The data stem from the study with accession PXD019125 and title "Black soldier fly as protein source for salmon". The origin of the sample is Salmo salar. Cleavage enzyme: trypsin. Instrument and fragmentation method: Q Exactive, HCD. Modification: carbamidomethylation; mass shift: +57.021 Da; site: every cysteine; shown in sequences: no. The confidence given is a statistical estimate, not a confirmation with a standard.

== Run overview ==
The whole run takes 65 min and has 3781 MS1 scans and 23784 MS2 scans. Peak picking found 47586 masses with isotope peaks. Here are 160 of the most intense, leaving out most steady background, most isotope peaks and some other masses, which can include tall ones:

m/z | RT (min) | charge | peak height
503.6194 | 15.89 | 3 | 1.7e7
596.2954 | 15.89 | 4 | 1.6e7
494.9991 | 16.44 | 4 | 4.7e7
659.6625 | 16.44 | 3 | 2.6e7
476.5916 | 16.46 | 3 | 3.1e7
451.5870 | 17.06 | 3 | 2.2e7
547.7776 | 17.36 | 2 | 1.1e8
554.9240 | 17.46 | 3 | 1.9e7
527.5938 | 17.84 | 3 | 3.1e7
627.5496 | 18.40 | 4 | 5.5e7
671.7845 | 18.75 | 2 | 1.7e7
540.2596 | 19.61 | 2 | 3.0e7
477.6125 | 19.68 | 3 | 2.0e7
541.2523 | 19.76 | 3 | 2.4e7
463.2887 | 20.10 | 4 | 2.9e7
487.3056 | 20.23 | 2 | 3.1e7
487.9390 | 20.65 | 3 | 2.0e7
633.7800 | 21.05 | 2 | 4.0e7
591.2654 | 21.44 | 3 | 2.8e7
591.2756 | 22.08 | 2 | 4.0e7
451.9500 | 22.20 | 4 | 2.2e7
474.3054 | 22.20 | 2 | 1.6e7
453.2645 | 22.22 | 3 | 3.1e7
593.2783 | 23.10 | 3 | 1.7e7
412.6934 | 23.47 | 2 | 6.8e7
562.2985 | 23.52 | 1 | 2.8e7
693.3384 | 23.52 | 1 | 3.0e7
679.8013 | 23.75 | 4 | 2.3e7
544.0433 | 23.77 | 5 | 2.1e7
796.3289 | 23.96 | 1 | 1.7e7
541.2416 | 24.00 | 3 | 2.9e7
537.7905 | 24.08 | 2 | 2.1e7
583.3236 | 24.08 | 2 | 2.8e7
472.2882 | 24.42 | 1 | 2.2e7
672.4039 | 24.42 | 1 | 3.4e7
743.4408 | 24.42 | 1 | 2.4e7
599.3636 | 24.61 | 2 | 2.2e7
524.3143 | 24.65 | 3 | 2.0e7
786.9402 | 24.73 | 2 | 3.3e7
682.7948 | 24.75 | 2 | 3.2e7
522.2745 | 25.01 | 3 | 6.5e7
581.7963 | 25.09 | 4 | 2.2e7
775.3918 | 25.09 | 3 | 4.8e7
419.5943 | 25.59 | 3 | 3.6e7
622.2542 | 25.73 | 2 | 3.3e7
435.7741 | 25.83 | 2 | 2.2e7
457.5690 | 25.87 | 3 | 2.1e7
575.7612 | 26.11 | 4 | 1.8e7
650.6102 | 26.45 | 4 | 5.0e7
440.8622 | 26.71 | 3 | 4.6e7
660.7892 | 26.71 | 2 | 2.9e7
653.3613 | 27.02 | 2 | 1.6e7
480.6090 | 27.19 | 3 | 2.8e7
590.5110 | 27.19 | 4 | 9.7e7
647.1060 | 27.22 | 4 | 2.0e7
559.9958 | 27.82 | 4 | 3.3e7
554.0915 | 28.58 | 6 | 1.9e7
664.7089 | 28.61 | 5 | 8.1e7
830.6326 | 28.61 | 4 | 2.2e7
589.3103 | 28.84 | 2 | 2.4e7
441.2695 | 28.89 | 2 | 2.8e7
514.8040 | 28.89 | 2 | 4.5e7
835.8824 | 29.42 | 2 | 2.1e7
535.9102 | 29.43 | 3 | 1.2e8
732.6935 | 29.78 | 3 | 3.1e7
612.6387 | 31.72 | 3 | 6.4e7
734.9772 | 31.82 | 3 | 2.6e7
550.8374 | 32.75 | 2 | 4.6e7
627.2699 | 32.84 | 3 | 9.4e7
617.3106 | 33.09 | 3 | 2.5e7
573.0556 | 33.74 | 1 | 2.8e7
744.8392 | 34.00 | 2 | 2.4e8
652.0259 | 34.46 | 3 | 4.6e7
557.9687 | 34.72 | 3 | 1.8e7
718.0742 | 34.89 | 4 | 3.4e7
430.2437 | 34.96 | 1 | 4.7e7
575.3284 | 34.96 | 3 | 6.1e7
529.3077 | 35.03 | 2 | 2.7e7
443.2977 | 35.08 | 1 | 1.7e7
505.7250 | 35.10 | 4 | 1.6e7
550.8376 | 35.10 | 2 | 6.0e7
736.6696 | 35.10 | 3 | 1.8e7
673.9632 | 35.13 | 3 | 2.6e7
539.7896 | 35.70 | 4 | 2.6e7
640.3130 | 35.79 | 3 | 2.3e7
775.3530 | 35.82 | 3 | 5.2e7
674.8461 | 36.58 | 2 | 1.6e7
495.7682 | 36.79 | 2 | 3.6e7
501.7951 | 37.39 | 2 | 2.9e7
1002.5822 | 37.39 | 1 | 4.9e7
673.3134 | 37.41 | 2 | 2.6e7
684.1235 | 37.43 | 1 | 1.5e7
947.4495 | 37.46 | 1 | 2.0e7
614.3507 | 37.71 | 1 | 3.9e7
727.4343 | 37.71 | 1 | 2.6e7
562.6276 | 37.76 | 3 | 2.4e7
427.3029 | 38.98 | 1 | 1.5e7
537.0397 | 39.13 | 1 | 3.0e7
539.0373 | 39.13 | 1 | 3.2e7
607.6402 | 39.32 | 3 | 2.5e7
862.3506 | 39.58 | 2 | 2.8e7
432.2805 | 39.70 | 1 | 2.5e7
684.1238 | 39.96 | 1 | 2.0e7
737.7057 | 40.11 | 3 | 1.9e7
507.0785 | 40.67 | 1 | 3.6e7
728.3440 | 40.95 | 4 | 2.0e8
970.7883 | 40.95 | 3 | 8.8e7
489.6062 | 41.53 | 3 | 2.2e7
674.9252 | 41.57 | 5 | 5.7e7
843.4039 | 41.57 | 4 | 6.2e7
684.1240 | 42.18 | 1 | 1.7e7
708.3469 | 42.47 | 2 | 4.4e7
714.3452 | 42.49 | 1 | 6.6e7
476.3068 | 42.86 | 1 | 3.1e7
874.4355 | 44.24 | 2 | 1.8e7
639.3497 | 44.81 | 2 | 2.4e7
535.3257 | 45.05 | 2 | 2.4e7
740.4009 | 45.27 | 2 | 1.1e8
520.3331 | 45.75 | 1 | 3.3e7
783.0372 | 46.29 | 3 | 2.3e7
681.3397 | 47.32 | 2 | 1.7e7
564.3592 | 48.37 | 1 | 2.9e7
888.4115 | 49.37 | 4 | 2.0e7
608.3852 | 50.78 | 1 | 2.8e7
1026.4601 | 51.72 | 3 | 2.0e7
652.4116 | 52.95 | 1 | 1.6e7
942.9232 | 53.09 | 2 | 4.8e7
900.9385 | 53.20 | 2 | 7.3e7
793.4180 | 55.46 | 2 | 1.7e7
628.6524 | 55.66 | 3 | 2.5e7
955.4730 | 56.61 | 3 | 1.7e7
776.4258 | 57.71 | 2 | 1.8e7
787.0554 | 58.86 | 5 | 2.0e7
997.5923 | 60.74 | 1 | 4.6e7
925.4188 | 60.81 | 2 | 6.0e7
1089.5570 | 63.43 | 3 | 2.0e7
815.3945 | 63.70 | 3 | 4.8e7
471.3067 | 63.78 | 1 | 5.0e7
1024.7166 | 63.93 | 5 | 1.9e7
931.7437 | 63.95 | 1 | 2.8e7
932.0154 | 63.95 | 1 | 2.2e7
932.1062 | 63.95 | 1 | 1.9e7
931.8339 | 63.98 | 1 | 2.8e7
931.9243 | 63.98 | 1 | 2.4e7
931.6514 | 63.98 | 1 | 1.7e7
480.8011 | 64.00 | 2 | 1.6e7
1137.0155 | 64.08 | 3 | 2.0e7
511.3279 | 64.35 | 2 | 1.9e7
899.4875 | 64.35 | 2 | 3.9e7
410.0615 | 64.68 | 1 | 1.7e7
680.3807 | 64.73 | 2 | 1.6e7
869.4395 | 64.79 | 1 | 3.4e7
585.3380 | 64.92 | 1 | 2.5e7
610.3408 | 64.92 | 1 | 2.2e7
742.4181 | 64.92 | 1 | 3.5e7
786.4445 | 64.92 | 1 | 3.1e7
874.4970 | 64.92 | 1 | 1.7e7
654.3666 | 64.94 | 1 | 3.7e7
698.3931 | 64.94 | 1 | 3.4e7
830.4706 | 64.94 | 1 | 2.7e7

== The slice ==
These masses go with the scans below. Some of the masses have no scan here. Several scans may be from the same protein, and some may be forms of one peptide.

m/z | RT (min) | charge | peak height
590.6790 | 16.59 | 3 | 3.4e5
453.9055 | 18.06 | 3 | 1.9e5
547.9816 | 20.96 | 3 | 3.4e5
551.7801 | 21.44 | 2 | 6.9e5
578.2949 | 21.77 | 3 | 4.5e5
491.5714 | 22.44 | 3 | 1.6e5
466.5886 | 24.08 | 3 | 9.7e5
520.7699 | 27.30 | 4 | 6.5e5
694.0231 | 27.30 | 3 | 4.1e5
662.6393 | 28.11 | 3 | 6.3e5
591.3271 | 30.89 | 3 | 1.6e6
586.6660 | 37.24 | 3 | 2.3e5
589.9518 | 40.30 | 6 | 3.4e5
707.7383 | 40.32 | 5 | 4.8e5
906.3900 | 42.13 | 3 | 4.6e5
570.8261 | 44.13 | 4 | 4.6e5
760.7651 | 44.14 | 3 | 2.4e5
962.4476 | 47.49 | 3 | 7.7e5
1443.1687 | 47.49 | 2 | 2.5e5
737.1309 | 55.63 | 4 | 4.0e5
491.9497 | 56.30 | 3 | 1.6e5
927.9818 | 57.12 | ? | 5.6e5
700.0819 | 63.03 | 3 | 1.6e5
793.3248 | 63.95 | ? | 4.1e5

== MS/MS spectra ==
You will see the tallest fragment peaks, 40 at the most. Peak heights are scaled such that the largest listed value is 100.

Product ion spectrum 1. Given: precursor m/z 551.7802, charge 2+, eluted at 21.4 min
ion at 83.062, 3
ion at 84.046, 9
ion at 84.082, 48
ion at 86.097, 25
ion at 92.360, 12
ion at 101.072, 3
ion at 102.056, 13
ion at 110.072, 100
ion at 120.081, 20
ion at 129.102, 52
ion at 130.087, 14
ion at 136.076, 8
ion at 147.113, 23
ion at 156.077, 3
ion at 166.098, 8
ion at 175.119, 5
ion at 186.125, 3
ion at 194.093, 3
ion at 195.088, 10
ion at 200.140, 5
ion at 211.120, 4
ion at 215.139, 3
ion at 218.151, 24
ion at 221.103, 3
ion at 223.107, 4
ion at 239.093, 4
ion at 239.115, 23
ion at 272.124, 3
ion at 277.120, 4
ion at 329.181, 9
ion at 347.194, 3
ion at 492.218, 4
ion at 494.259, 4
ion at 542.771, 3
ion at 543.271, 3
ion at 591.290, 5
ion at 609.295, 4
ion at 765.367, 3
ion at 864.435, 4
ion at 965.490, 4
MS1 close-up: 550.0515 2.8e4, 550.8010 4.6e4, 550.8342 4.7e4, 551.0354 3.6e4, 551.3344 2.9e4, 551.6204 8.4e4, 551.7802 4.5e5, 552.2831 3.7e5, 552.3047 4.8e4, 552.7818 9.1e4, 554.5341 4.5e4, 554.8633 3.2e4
Potential peptides:
#1 HTVGDVFEAK (confidence 0.99)
Peak identities: 84.082 [imm. K-17]; 102.056 [imm. E]; 110.072 [imm. H]; 120.081 [imm. F]; 129.102 [y(1)-18]; 130.087 [y(1)-17]; 147.113 [y(1)]; 200.140 [y(2)-18]; 211.120 [a(2)]; 218.151 [y(2)]; 221.103 [b(2)-18]; 239.115 [b(2)]; 272.124 [internal VGD]; 277.120 [internal FE]; 329.181 [y(3)-18]; 347.194 [y(3)]; 492.218 [b(5)-18]; 494.259 [y(4)]; 542.771 [precursor-18^2]; 543.271 [precursor-17^2]; 591.290 [b(6)-18]; 609.295 [b(6)]; 765.367 [y(7)]; 864.435 [y(8)]; 965.490 [y(9)]

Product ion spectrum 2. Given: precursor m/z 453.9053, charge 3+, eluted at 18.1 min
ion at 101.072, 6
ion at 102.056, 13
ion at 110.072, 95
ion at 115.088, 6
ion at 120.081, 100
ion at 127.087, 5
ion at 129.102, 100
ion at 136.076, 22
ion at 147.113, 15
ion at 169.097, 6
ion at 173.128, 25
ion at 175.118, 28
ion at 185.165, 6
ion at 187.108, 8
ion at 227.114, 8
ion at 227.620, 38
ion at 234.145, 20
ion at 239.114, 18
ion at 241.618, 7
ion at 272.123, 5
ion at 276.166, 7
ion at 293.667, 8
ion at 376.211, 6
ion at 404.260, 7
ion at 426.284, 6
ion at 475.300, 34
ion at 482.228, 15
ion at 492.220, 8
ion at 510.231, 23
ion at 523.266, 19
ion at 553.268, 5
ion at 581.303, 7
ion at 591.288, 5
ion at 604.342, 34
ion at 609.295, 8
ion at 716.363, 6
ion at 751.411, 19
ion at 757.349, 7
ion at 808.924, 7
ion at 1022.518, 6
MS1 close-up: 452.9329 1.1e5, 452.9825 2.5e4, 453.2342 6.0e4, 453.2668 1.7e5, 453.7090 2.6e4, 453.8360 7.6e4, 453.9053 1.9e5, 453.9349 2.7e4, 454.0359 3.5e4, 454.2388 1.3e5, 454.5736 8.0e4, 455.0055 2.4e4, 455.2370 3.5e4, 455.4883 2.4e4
Compared with scan 1, this peptide measures about 257.15 Da heavier. Shared peaks include scan 1's b(2) and b(6). Moved by the same mass: scan 1's y(1) to 404.260 (y(3) here), y(2) to 475.300 (y(4) here), y(3) to 604.342 (y(5) here), y(4) to 751.411 (y(6) here), y(7) to 1022.518 (y(9) here).
Potential peptides:
#1 HTVGDVFEAKTR (confidence 0.99)
Peak identities: 102.056 [imm. E]; 110.072 [imm. H]; 120.081 [imm. F]; 175.118 [y(1)]; 239.114 [b(2)]; 272.123 [internal VGD]; 276.166 [y(2)]; 293.667 [y(5)-18^2]; 376.211 [y(6)^2]; 404.260 [y(3)]; 475.300 [y(4)]; 492.220 [b(5)-18]; 510.231 [b(5)]; 581.303 [a(6)]; 591.288 [b(6)-18]; 604.342 [y(5)]; 609.295 [b(6)]; 751.411 [y(6)]; 1022.518 [y(9)]

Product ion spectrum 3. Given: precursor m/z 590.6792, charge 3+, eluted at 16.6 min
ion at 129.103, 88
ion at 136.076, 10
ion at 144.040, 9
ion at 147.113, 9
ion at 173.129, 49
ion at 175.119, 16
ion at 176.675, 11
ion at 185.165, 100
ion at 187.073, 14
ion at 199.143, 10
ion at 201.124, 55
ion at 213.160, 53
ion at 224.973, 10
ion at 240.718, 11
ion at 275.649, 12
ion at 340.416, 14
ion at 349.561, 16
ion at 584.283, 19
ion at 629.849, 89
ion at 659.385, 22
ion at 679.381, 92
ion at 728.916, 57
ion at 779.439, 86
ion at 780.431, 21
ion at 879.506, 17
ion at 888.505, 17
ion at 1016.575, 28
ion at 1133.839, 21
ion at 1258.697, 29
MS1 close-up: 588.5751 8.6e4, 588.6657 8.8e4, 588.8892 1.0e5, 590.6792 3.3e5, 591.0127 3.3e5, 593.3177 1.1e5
Potential peptides:
#1 VLTVVNQTQKENLRK (confidence 0.99)
Peak identities: 129.103 [y(1)-18]; 147.113 [y(1)]; 173.129 [internal TV-28]; 185.165 [a(2)]; 199.143 [internal VV]; 201.124 [internal TV]; 213.160 [b(2)]; 629.849 [y(10)^2]; 659.385 [y(5)]; 679.381 [y(11)^2]; 728.916 [y(12)^2]; 779.439 [y(13)^2]; 1016.575 [y(8)]; 1258.697 [y(10)]

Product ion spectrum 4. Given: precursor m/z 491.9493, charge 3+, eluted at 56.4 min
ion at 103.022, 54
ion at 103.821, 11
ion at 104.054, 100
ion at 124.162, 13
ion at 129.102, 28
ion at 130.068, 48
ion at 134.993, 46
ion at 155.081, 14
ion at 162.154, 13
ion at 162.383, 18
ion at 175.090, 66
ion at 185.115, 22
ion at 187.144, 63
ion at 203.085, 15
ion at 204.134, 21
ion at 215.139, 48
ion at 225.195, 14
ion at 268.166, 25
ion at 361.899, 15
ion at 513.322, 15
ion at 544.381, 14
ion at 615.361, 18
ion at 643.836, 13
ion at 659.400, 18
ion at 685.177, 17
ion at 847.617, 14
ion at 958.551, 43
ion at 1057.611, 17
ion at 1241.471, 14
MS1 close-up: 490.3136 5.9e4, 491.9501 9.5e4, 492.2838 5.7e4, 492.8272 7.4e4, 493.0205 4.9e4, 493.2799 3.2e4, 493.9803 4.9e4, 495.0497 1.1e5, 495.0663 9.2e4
Potential peptides:
#1 MATLVDAIDKVLGK (confidence 0.90)
Peak identities: 104.054 [imm. M]; 129.102 [y(1)-18]; 175.090 [a(2)]; 203.085 [b(2)]; 204.134 [y(2)]; 544.381 [y(5)]; 659.400 [y(6)]; 958.551 [y(9)]; 1057.611 [y(10)]

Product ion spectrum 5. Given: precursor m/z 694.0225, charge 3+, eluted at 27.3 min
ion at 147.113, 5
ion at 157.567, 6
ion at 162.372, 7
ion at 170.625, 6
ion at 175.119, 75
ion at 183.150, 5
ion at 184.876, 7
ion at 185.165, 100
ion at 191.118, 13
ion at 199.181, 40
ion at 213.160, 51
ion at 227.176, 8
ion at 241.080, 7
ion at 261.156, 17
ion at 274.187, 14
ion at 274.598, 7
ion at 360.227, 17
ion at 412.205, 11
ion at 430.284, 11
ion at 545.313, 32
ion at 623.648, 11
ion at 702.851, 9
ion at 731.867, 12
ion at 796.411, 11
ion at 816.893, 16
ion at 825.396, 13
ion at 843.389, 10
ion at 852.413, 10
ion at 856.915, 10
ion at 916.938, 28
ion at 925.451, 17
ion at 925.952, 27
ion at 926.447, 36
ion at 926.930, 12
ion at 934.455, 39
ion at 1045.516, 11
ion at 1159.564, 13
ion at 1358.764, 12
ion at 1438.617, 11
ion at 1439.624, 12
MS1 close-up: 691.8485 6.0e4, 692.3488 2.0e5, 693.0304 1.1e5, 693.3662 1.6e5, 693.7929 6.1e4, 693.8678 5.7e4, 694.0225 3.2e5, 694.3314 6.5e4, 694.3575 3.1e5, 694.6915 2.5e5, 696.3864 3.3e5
Potential peptides:
#1 LVFASTGPVNRDYDDVRR (confidence 0.90)
Peak identities: 175.119 [y(1)]; 185.165 [a(2)]; 213.160 [b(2)]; 360.227 [b(3)]; 412.205 [y(6)^2]; 430.284 [y(3)]; 545.313 [y(4)]; 702.851 [y(11)^2]; 816.893 [b(15)-18^2]; 825.396 [y(14)^2]; 852.413 [y(15)-17^2]; 925.451 [y(16)-18^2]; 925.952 [y(16)-17^2]; 926.447 [y(16)-17^2 M+1]; 934.455 [y(16)^2]

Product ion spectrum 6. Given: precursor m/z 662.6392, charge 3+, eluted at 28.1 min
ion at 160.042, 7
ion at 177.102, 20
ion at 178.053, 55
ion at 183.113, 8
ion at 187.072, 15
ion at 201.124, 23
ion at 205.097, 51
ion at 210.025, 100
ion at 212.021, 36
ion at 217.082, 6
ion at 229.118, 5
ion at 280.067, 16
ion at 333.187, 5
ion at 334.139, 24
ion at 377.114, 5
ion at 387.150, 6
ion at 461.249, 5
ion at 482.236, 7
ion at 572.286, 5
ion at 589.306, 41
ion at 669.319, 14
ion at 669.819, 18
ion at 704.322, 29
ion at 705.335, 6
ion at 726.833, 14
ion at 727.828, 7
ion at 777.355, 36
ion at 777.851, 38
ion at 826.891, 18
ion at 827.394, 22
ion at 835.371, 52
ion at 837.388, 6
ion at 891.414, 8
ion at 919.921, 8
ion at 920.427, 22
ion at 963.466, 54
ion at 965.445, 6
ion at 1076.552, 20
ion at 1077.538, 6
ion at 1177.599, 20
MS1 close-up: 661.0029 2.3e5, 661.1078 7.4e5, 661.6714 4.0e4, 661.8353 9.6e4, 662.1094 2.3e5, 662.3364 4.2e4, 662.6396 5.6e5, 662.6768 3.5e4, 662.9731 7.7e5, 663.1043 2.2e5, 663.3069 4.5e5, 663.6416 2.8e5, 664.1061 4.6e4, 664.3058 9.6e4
Potential peptides:
#1 FGEVTDCTIKMDQQTGR (confidence 0.99)
Peak identities: 177.102 [a(2)]; 183.113 [internal VT-18]; 187.072 [internal GE]; 201.124 [internal VT]; 205.097 [b(2)]; 217.082 [internal TD]; 229.118 [internal EV]; 333.187 [y(3)]; 334.139 [b(3)]; 377.114 [internal TDC]; 461.249 [y(4)]; 482.236 [y(8)^2]; 589.306 [y(5)]; 669.319 [y(11)^2]; 669.819 [y(11)^2 M+1]; 726.833 [y(12)^2]; 777.355 [y(13)^2]; 777.851 [y(13)^2 M+1]; 826.891 [y(14)^2]; 827.394 [y(14)^2 M+1]; 835.371 [y(7)]; 891.414 [y(15)^2]; 919.921 [y(16)^2]; 963.466 [y(8)]; 1076.552 [y(9)]; 1177.599 [y(10)]

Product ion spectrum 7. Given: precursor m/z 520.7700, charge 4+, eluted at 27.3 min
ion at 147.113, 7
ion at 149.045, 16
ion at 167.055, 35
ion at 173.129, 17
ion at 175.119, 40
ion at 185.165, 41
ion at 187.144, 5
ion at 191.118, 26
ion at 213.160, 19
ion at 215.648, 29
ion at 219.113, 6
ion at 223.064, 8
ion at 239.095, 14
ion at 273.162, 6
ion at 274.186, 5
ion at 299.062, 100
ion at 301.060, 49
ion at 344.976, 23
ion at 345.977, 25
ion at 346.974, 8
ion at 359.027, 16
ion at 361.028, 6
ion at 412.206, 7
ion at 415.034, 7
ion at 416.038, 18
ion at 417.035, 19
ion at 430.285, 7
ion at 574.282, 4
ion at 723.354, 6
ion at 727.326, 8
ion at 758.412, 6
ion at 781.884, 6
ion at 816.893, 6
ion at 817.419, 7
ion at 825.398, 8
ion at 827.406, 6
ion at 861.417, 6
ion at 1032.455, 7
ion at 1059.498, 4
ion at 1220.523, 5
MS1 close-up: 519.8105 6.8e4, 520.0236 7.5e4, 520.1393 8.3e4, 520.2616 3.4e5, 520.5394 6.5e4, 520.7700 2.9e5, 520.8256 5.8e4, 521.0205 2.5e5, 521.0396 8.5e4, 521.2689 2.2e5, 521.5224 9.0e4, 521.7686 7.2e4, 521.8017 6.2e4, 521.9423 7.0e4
The same neutral mass as scan 5, in a different charge state and at about the same time. The peaks in common include scan 5's b(2), y(1), y(3), y(6)^2 and y(14)^2.
Potential peptides:
#1 LVFASTGPVNRDYDDVRR (confidence 0.90)
Peak identities: 175.119 [y(1)]; 185.165 [a(2)]; 213.160 [b(2)]; 215.648 [y(3)^2]; 273.162 [y(4)^2]; 412.206 [y(6)^2]; 430.285 [y(3)]; 574.282 [y(15)^3]; 781.884 [y(13)^2]; 816.893 [b(15)-18^2]; 825.398 [y(14)^2]

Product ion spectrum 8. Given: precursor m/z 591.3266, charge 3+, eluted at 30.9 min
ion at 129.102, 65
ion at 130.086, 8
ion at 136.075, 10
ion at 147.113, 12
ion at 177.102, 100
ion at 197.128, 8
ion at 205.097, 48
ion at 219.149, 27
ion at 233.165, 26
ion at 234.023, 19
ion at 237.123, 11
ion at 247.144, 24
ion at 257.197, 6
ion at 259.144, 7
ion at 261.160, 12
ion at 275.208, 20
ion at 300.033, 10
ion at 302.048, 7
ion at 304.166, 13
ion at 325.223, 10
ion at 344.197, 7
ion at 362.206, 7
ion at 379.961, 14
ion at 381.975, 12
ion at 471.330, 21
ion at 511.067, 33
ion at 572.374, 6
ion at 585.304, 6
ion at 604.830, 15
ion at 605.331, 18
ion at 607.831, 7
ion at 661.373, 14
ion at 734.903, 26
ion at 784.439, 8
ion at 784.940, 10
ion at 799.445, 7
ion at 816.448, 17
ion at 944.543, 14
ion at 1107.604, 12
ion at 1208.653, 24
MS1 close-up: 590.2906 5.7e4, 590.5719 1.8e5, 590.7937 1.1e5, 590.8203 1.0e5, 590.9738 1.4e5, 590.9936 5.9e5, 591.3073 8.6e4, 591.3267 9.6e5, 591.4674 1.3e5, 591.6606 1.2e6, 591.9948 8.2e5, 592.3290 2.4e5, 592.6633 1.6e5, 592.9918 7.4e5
Potential peptides:
#1 GFVFITYKDETPVKK (confidence 0.99)
Peak identities: 129.102 [y(1)-18]; 130.086 [y(1)-17]; 136.075 [imm. Y]; 147.113 [y(1)]; 177.102 [a(2)]; 197.128 [internal PV]; 205.097 [b(2)]; 219.149 [internal FV-28]; 233.165 [internal FI-28]; 247.144 [internal FV]; 257.197 [y(2)-18]; 261.160 [internal FI]; 275.208 [y(2)]; 304.166 [b(3)]; 325.223 [internal PVK]; 344.197 [internal FIT-18]; 362.206 [internal FIT]; 471.330 [y(4)]; 572.374 [y(5)]; 604.830 [y(10)^2]; 605.331 [y(10)^2 M+1]; 661.373 [y(11)^2]; 734.903 [y(12)^2]; 784.439 [y(13)^2]; 784.940 [y(13)^2 M+1]; 816.448 [y(7)]; 944.543 [y(8)]; 1107.604 [y(9)]; 1208.653 [y(10)]

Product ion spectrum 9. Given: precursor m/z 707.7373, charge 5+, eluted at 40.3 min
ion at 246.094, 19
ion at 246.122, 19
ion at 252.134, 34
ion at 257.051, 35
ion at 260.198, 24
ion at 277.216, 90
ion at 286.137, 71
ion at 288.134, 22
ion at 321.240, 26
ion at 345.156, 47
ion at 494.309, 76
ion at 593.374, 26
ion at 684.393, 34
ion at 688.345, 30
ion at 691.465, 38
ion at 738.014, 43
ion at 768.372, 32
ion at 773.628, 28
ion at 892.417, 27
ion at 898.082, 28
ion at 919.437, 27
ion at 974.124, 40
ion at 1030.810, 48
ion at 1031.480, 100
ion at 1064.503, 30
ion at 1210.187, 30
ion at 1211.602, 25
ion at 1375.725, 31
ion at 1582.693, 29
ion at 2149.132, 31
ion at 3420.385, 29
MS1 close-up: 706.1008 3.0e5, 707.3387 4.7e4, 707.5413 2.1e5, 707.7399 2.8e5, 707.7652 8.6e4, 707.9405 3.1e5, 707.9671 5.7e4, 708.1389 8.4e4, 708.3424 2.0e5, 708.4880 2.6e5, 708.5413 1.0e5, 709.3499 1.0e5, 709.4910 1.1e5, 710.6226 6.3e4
Potential peptides:
#1 VNMVGIDIFTNKKYEDMCPSTHNMDVPHIK at M+1 (confidence 0.50)
#2 VNMVGIDIFTN[Deamidated]KKYEDMCPSTHNMDVPHIK (confidence 0.40)
Deamidation and a 13C precursor both add about 1 Da.
Peak identities for the leading candidate: 260.198 [y(2)]; 286.137 [internal GID]; 345.156 [b(3)]; 494.309 [y(4)]; 593.374 [y(5)]; 688.345 [y(12)^2]; 768.372 [y(13)^2]; 898.082 [y(22)^3]; 974.124 [y(24)^3]; 1030.810 [y(26)^3]

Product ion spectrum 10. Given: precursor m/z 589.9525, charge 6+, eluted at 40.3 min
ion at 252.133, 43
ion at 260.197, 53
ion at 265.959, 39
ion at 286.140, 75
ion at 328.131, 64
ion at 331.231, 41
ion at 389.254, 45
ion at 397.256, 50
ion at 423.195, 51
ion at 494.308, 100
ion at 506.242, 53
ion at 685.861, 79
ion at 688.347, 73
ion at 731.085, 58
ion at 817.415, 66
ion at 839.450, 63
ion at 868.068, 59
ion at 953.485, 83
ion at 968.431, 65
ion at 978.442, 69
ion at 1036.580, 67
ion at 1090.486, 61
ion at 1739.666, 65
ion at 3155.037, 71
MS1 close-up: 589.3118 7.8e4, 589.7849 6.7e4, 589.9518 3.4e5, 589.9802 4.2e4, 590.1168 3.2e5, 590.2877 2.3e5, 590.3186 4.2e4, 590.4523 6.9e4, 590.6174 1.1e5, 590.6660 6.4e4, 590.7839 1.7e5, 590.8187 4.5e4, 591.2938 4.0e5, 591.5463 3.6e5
Potential peptides:
#1 VNMVGIDIFTNKKYEDMCPSTHNMDVPHIK at M+1 (confidence 0.60)
#2 other (confidence 0.40)
Peak identities: 260.197 [y(2)]; 286.140 [internal GID]; 328.131 [b(3)-17]; 397.256 [y(3)]; 494.308 [y(4)]; 688.347 [y(12)^2]; 839.450 [y(7)]; 953.485 [y(8)]

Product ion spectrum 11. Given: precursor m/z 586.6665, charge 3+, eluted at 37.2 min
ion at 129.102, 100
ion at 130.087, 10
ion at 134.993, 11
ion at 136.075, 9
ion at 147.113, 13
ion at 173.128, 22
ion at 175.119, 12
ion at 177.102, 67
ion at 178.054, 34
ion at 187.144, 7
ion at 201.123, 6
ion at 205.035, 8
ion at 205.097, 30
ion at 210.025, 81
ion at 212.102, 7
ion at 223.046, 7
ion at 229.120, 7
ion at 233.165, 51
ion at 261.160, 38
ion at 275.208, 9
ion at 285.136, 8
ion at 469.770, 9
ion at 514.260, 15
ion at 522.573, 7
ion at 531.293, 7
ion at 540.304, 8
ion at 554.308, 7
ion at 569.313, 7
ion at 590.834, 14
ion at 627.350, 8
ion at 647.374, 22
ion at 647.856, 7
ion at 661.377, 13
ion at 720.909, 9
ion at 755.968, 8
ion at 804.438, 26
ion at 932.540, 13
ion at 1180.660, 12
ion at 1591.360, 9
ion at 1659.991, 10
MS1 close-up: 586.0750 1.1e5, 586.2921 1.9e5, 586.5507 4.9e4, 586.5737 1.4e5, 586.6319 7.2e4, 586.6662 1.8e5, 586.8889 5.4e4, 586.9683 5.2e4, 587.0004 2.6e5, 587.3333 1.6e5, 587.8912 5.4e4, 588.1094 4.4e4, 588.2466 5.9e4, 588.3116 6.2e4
Potential peptides:
#1 GFIFITFKEEATVKK (confidence 0.99)
Peak identities: 129.102 [y(1)-18]; 130.087 [y(1)-17]; 147.113 [y(1)]; 177.102 [a(2)]; 205.097 [b(2)]; 275.208 [y(2)]; 540.304 [y(9)^2]; 590.834 [y(10)^2]; 647.374 [y(11)^2]; 661.377 [b(6)-18]; 720.909 [y(12)^2]; 804.438 [y(7)]; 932.540 [y(8)]; 1180.660 [y(10)]

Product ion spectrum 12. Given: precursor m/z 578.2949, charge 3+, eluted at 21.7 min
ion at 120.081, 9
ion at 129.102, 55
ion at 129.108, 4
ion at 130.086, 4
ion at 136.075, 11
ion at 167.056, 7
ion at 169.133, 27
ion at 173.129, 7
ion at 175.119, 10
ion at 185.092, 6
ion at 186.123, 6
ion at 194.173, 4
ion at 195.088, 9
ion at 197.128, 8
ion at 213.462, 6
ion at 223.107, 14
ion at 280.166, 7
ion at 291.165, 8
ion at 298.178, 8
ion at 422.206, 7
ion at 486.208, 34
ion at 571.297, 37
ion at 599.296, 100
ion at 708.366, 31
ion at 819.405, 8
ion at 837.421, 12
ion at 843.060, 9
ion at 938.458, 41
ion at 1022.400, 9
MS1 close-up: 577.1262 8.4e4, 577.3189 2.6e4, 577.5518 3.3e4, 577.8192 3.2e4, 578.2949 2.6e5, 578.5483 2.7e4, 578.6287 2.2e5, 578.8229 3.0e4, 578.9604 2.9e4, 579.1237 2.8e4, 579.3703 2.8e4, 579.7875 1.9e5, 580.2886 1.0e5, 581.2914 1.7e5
Potential peptides:
#1 HGFSGIPVTETGKMGSK (confidence 0.99)
Peak identities: 120.081 [imm. F]; 129.102 [y(1)-18]; 130.086 [y(1)-17]; 169.133 [internal PV-28]; 186.123 [internal GK]; 195.088 [b(2)]; 197.128 [internal PV]; 280.166 [internal PVT-18]; 291.165 [y(3)]; 298.178 [internal PVT]; 422.206 [y(4)]; 486.208 [b(5)]; 571.297 [a(6)]; 599.296 [b(6)]; 708.366 [y(7)]; 819.405 [y(8)-18]; 837.421 [y(8)]; 938.458 [y(9)]

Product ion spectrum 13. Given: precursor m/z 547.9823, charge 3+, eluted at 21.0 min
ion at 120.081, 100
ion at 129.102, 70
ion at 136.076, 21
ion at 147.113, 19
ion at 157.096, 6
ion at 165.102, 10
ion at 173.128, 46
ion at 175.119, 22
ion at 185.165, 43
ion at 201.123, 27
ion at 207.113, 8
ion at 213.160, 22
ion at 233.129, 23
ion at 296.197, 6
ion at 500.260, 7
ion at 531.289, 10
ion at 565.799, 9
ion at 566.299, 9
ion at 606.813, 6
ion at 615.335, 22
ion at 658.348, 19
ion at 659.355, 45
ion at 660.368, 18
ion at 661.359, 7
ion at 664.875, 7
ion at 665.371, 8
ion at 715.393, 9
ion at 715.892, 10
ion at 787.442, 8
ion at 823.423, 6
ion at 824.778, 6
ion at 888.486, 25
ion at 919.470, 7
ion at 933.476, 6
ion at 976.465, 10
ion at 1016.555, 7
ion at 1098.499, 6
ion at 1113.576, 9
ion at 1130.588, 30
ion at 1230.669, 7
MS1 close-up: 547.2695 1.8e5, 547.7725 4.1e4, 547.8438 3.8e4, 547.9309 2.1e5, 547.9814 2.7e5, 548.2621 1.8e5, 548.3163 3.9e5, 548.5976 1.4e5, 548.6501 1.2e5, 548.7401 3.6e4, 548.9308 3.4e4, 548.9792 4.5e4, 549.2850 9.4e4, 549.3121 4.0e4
Against scan 3, the neutral mass is about 128.09 Da lighter. Shared peaks include scan 3's b(2). Moved by the same mass, divided by the ion's charge: scan 3's y(5) to 531.289 (y(4) here), y(8) to 888.486 (y(7) here), y(10) to 1130.588 (y(9) here), y(10)^2 to 565.799 (y(9)^2 here), y(11)^2 to 615.335 (y(10)^2 here).
Potential peptides:
#1 VLTVVNQTQKENLR (confidence 0.99)
Peak identities: 175.119 [y(1)]; 185.165 [a(2)]; 213.160 [b(2)]; 296.197 [b(3)-18]; 500.260 [y(8)-17^2]; 531.289 [y(4)]; 565.799 [y(9)^2]; 566.299 [y(9)^2 M+1]; 606.813 [y(10)-17^2]; 615.335 [y(10)^2]; 664.875 [y(11)^2]; 665.371 [y(11)^2 M+1]; 715.393 [y(12)^2]; 715.892 [y(12)^2 M+1]; 787.442 [y(6)]; 888.486 [y(7)]; 1016.555 [y(8)]; 1113.576 [y(9)-17]; 1130.588 [y(9)]

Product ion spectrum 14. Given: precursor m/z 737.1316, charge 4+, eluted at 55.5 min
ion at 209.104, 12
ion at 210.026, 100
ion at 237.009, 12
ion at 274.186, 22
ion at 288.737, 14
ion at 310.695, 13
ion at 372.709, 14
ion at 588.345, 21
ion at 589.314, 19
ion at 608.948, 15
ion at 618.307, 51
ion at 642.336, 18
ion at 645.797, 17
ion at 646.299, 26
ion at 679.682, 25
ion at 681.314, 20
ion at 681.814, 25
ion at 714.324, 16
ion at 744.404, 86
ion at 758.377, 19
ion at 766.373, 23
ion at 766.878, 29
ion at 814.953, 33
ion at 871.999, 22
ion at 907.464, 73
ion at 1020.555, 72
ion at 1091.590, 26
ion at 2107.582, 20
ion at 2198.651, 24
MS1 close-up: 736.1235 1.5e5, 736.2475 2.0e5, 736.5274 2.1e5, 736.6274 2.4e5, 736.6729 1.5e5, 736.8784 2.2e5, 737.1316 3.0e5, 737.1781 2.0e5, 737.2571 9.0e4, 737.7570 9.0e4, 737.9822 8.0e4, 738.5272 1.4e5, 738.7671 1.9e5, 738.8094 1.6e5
Potential peptides:
#1 HSCYDRSTLVAALGALHALYMPLEVR at M+2 (confidence 0.90)
Peak identities: 209.104 [internal HA]; 274.186 [y(2)]; 372.709 [y(6)^2]; 618.307 [b(17)^3]; 645.797 [b(11)^2]; 646.299 [b(11)^2 M+1]; 679.682 [b(19)^3]; 681.314 [b(12)^2]; 681.814 [b(12)^2 M+1]; 744.404 [y(6)]; 766.373 [b(14)^2]; 766.878 [b(14)^2 M+1]; 907.464 [y(7)]; 1020.555 [y(8)]; 1091.590 [y(9)]

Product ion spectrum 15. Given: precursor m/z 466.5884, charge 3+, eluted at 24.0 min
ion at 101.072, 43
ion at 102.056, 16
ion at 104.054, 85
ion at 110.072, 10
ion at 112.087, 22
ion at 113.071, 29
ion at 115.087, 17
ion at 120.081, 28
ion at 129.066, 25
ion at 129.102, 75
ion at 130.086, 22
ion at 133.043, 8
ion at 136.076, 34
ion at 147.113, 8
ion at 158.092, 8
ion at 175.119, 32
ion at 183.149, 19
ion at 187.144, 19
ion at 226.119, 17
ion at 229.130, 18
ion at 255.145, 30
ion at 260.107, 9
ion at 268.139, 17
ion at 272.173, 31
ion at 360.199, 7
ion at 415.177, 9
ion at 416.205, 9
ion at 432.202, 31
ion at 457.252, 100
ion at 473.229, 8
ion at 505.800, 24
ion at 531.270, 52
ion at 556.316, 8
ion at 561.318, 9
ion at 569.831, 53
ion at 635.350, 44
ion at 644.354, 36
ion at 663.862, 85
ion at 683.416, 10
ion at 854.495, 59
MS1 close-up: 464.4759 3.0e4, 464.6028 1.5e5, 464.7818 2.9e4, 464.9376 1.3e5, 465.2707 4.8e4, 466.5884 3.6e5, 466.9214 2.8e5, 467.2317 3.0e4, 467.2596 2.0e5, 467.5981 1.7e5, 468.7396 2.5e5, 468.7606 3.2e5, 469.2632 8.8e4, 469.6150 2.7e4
Potential peptides:
#1 AGMQRPLLVCPR (confidence 0.99)
Peak identities: 101.072 [a(2)]; 104.054 [imm. M]; 112.087 [imm. R-17]; 129.066 [b(2)]; 133.043 [imm. C(cam)]; 158.092 [y(1)-17]; 175.119 [y(1)]; 255.145 [y(2)-17]; 260.107 [b(3)]; 272.173 [y(2)]; 415.177 [y(3)-17]; 416.205 [internal MQR]; 432.202 [y(3)]; 473.229 [internal GMQR]; 505.800 [y(8)^2]; 531.270 [y(4)]; 561.318 [y(9)-17^2]; 569.831 [y(9)^2]; 635.350 [y(10)^2]; 644.354 [y(5)]; 663.862 [y(11)^2]; 854.495 [y(7)]

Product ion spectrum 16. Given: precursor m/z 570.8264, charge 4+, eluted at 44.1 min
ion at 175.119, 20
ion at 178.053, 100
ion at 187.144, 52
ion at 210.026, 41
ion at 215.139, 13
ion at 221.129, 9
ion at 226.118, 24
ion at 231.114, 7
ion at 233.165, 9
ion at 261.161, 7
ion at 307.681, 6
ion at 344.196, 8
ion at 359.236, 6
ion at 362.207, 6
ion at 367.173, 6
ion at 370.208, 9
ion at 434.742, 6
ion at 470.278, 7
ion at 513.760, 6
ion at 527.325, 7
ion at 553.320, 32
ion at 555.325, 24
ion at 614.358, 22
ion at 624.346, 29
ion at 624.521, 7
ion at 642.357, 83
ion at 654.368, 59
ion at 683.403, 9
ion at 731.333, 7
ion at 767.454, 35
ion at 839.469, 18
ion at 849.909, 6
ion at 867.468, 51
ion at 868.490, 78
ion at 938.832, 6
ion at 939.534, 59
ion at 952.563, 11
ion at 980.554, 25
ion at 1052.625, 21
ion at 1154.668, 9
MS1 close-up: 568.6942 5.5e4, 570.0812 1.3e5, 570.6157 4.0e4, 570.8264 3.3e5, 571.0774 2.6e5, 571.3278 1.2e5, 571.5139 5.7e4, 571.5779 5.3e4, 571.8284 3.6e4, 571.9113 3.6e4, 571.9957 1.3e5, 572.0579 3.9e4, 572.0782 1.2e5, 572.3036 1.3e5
Potential peptides:
#1 AVREVSPQLFTIATLTGHAIR (confidence 0.99)
Peak identities: 175.119 [y(1)]; 187.144 [internal TI-28]; 215.139 [internal TI]; 226.118 [internal PQ]; 233.165 [internal LF-28]; 261.161 [internal LF]; 344.196 [internal LFT-18]; 359.236 [y(3)]; 362.207 [internal LFT]; 367.173 [internal TGHA]; 370.208 [b(7)^2]; 470.278 [y(9)^2]; 553.320 [y(5)]; 555.325 [b(5)]; 614.358 [a(6)]; 624.346 [b(6)-18]; 642.357 [b(6)]; 654.368 [y(6)]; 767.454 [y(7)]; 839.469 [a(8)]; 867.468 [b(8)]; 868.490 [y(8)]; 939.534 [y(9)]; 952.563 [a(9)]; 980.554 [b(9)]; 1052.625 [y(10)]

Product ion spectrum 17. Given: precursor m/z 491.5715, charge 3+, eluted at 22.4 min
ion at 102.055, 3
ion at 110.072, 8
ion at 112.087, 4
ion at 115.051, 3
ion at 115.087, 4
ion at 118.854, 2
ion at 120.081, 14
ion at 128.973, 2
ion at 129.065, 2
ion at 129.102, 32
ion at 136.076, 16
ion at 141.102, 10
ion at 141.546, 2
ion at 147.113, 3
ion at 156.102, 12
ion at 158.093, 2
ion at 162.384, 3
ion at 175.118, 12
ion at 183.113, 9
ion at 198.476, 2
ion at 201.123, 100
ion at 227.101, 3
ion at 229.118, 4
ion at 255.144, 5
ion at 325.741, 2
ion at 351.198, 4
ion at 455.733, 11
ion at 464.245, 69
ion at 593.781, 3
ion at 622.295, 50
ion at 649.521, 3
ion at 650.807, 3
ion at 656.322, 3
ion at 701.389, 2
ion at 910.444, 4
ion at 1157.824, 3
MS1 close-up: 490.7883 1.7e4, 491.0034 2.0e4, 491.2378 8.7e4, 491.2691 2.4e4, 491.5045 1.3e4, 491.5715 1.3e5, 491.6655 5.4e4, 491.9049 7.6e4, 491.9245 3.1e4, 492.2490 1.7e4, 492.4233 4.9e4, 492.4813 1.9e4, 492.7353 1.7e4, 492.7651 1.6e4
Potential peptides:
#1 DIGGSDPERMAAPR at M+1 (confidence 0.90)
Peak identities: 102.055 [imm. E]; 112.087 [imm. R-17]; 115.051 [internal GG]; 158.093 [y(1)-17]; 175.118 [y(1)]; 201.123 [a(2)]; 227.101 [internal PE]; 229.118 [b(2)]; 255.144 [y(2)-17]; 351.198 [y(6)^2]; 455.733 [y(8)-17^2]; 464.245 [y(8)^2]; 593.781 [y(11)^2]; 622.295 [y(12)^2]; 656.322 [internal PERMAA]; 701.389 [y(6)]; 910.444 [y(8)-17]

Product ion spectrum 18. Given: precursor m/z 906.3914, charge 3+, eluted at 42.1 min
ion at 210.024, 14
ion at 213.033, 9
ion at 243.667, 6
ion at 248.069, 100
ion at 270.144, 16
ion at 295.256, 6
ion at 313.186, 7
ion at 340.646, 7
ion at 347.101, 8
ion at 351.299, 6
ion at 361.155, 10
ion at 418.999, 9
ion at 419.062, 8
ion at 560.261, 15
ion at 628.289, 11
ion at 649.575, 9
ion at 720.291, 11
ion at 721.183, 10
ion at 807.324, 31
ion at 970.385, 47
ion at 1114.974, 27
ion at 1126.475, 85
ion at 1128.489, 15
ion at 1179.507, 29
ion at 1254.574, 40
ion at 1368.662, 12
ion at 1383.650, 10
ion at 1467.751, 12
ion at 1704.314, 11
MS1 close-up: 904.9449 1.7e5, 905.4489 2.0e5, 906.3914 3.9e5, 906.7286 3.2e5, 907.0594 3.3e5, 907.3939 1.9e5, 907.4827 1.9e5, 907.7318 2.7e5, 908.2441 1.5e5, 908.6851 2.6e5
Potential peptides:
#1 SCIEGCWDQDVLKGVYSCPQCR (confidence 0.90)
Peak identities: 248.069 [b(2)]; 347.101 [internal EGC]; 361.155 [b(3)]; 560.261 [y(4)]; 720.291 [y(5)]; 807.324 [y(6)]; 970.385 [y(7)]; 1126.475 [y(9)]; 1254.574 [y(10)]

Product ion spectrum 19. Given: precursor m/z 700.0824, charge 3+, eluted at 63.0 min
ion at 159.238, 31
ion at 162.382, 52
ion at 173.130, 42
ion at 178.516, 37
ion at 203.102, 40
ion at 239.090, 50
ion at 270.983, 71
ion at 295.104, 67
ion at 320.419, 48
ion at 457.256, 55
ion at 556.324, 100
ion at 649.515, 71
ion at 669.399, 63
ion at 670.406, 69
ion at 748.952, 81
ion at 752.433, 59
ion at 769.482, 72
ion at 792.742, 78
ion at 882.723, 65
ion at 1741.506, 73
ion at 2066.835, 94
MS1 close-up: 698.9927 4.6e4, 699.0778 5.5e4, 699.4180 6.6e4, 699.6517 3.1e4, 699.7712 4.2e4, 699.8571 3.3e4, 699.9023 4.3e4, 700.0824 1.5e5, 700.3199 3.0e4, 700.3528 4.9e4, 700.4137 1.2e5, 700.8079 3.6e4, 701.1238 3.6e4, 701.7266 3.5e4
Potential peptides: not identified

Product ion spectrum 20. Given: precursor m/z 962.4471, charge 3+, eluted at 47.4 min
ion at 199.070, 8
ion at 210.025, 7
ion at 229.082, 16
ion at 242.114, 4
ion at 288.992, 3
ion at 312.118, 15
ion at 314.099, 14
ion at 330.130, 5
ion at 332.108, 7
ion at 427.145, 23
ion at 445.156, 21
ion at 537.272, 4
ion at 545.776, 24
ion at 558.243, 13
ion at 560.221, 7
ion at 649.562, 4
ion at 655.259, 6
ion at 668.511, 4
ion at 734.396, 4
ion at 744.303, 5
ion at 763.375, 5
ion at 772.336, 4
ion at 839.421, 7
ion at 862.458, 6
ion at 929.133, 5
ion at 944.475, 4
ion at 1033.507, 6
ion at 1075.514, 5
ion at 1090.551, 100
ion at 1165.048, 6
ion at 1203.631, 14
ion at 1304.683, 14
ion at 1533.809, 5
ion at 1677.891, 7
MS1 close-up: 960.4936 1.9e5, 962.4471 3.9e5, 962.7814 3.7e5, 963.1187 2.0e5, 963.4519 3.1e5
Potential peptides:
#1 [Acetyl]-ADTDLDFTTGESGASATIPMQCSALRK (confidence 0.90)
Peak identities: 229.082 [b(2)]; 312.118 [b(3)-18]; 314.099 [internal DTD-18]; 330.130 [b(3)]; 332.108 [internal DTD]; 427.145 [b(4)-18]; 445.156 [b(4)]; 537.272 [y(9)-17^2]; 545.776 [y(9)^2]; 558.243 [b(5)]; 655.259 [b(6)-18]; 734.396 [y(6)]; 839.421 [y(16)^2]; 862.458 [y(7)]; 1033.507 [y(20)^2]; 1090.551 [y(9)]; 1203.631 [y(10)]; 1304.683 [y(11)]; 1533.809 [y(14)]

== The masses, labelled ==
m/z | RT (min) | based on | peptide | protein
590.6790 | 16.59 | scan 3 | VLTVVNQTQKENLRK | RL35
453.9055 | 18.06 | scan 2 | HTVGDVFEAKTR | Inosine-5'-monophosphate dehydrogenase (A0ABM3F4E5)
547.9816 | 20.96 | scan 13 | VLTVVNQTQKENLR | RL35
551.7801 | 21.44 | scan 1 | HTVGDVFEAK | Inosine-5'-monophosphate dehydrogenase (A0ABM3F4E5)
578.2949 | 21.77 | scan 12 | HGFSGIPVTETGKMGSK | Inosine-5'-monophosphate dehydrogenase (A0ABM3F4E5)
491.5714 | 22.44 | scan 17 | DIGGSDPERMAAPR at M+1 | Aminopeptidase W07G4.4 (A0A1S3NP26)
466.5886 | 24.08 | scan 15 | AGMQRPLLVCPR | Aminopeptidase W07G4.4 (A0A1S3NP26)
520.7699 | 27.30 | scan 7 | LVFASTGPVNRDYDDVRR | Aminopeptidase W07G4.4 (A0A1S3NP26)
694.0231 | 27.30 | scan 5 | LVFASTGPVNRDYDDVRR | Aminopeptidase W07G4.4 (A0A1S3NP26)
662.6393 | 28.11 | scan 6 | FGEVTDCTIKMDQQTGR | Heterogeneous nuclear ribonucleoprotein A/B (A0A1S3SUT9)
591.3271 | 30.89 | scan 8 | GFVFITYKDETPVKK | Heterogeneous nuclear ribonucleoprotein A/B (A0A1S3SUT9)
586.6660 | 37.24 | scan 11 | GFIFITFKEEATVKK | a variant or close relative of Heterogeneous nuclear ribonucleoprotein A/B (A0A1S3SUT9)
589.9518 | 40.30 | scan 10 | VNMVGIDIFTNKKYEDMCPSTHNMDVPHIK at M+1 (uncertain) | Eukaryotic translation initiation factor 5A (A0A1S3QCE2), if the peptide is right
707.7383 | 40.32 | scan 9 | VNMVGIDIFTNKKYEDMCPSTHNMDVPHIK at M+1 (uncertain) | Eukaryotic translation initiation factor 5A (A0A1S3QCE2)
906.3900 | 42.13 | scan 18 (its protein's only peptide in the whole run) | SCIEGCWDQDVLKGVYSCPQCR | Tripartite motif-containing protein 16-like (A0ABM3EM57) (rests on one peptide)
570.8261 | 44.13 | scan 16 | AVREVSPQLFTIATLTGHAIR | Aminopeptidase W07G4.4 (A0A1S3NP26)
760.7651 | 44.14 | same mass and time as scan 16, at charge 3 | AVREVSPQLFTIATLTGHAIR | Aminopeptidase W07G4.4 (A0A1S3NP26)
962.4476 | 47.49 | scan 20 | [Acetyl]-ADTDLDFTTGESGASATIPMQCSALRK | Eukaryotic translation initiation factor 5A (A0A1S3QCE2)
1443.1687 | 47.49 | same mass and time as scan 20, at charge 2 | [Acetyl]-ADTDLDFTTGESGASATIPMQCSALRK | Eukaryotic translation initiation factor 5A (A0A1S3QCE2)
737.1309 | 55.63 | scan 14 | HSCYDRSTLVAALGALHALYMPLEVR at M+2 | Aminopeptidase W07G4.4 (A0A1S3NP26)
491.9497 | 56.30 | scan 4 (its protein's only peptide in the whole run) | MATLVDAIDKVLGK | sepw1 (rests on one peptide)
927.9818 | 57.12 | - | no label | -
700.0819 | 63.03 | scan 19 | no label | -
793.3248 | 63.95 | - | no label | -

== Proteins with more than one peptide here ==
- Scans 1, 2 and 12: 3 peptides of Inosine-5'-monophosphate dehydrogenase (LOC106609577, A0ABM3F4E5). These scans cover residues 230-258 of its 619 residues.
- Scans 3 and 13: 2 peptides of Large ribosomal subunit protein uL29 (RL35, B5X6R2). These scans cover residues 57-71 of its 123 residues.
- Scans 5, 7, 14, 15, 16 and 17: 5 peptides of Aminopeptidase W07G4.4 (LOC106580446, A0A1S3NP26). These scans cover residues 70-87, 102-139, 182-195 and 365-385 of its 516 residues.
- Scans 6, 8 and 11: 3 peptides of Heterogeneous nuclear ribonucleoprotein A/B (LOC106611940, A0A1S3SUT9) or of its close relatives.
- Scans 9 and 20: 2 peptides of Eukaryotic translation initiation factor 5A (LOC106590523, A0A1S3QCE2). These scans cover residues 10-36 and 65-94 of its 165 residues. Scan 10 may belong here too.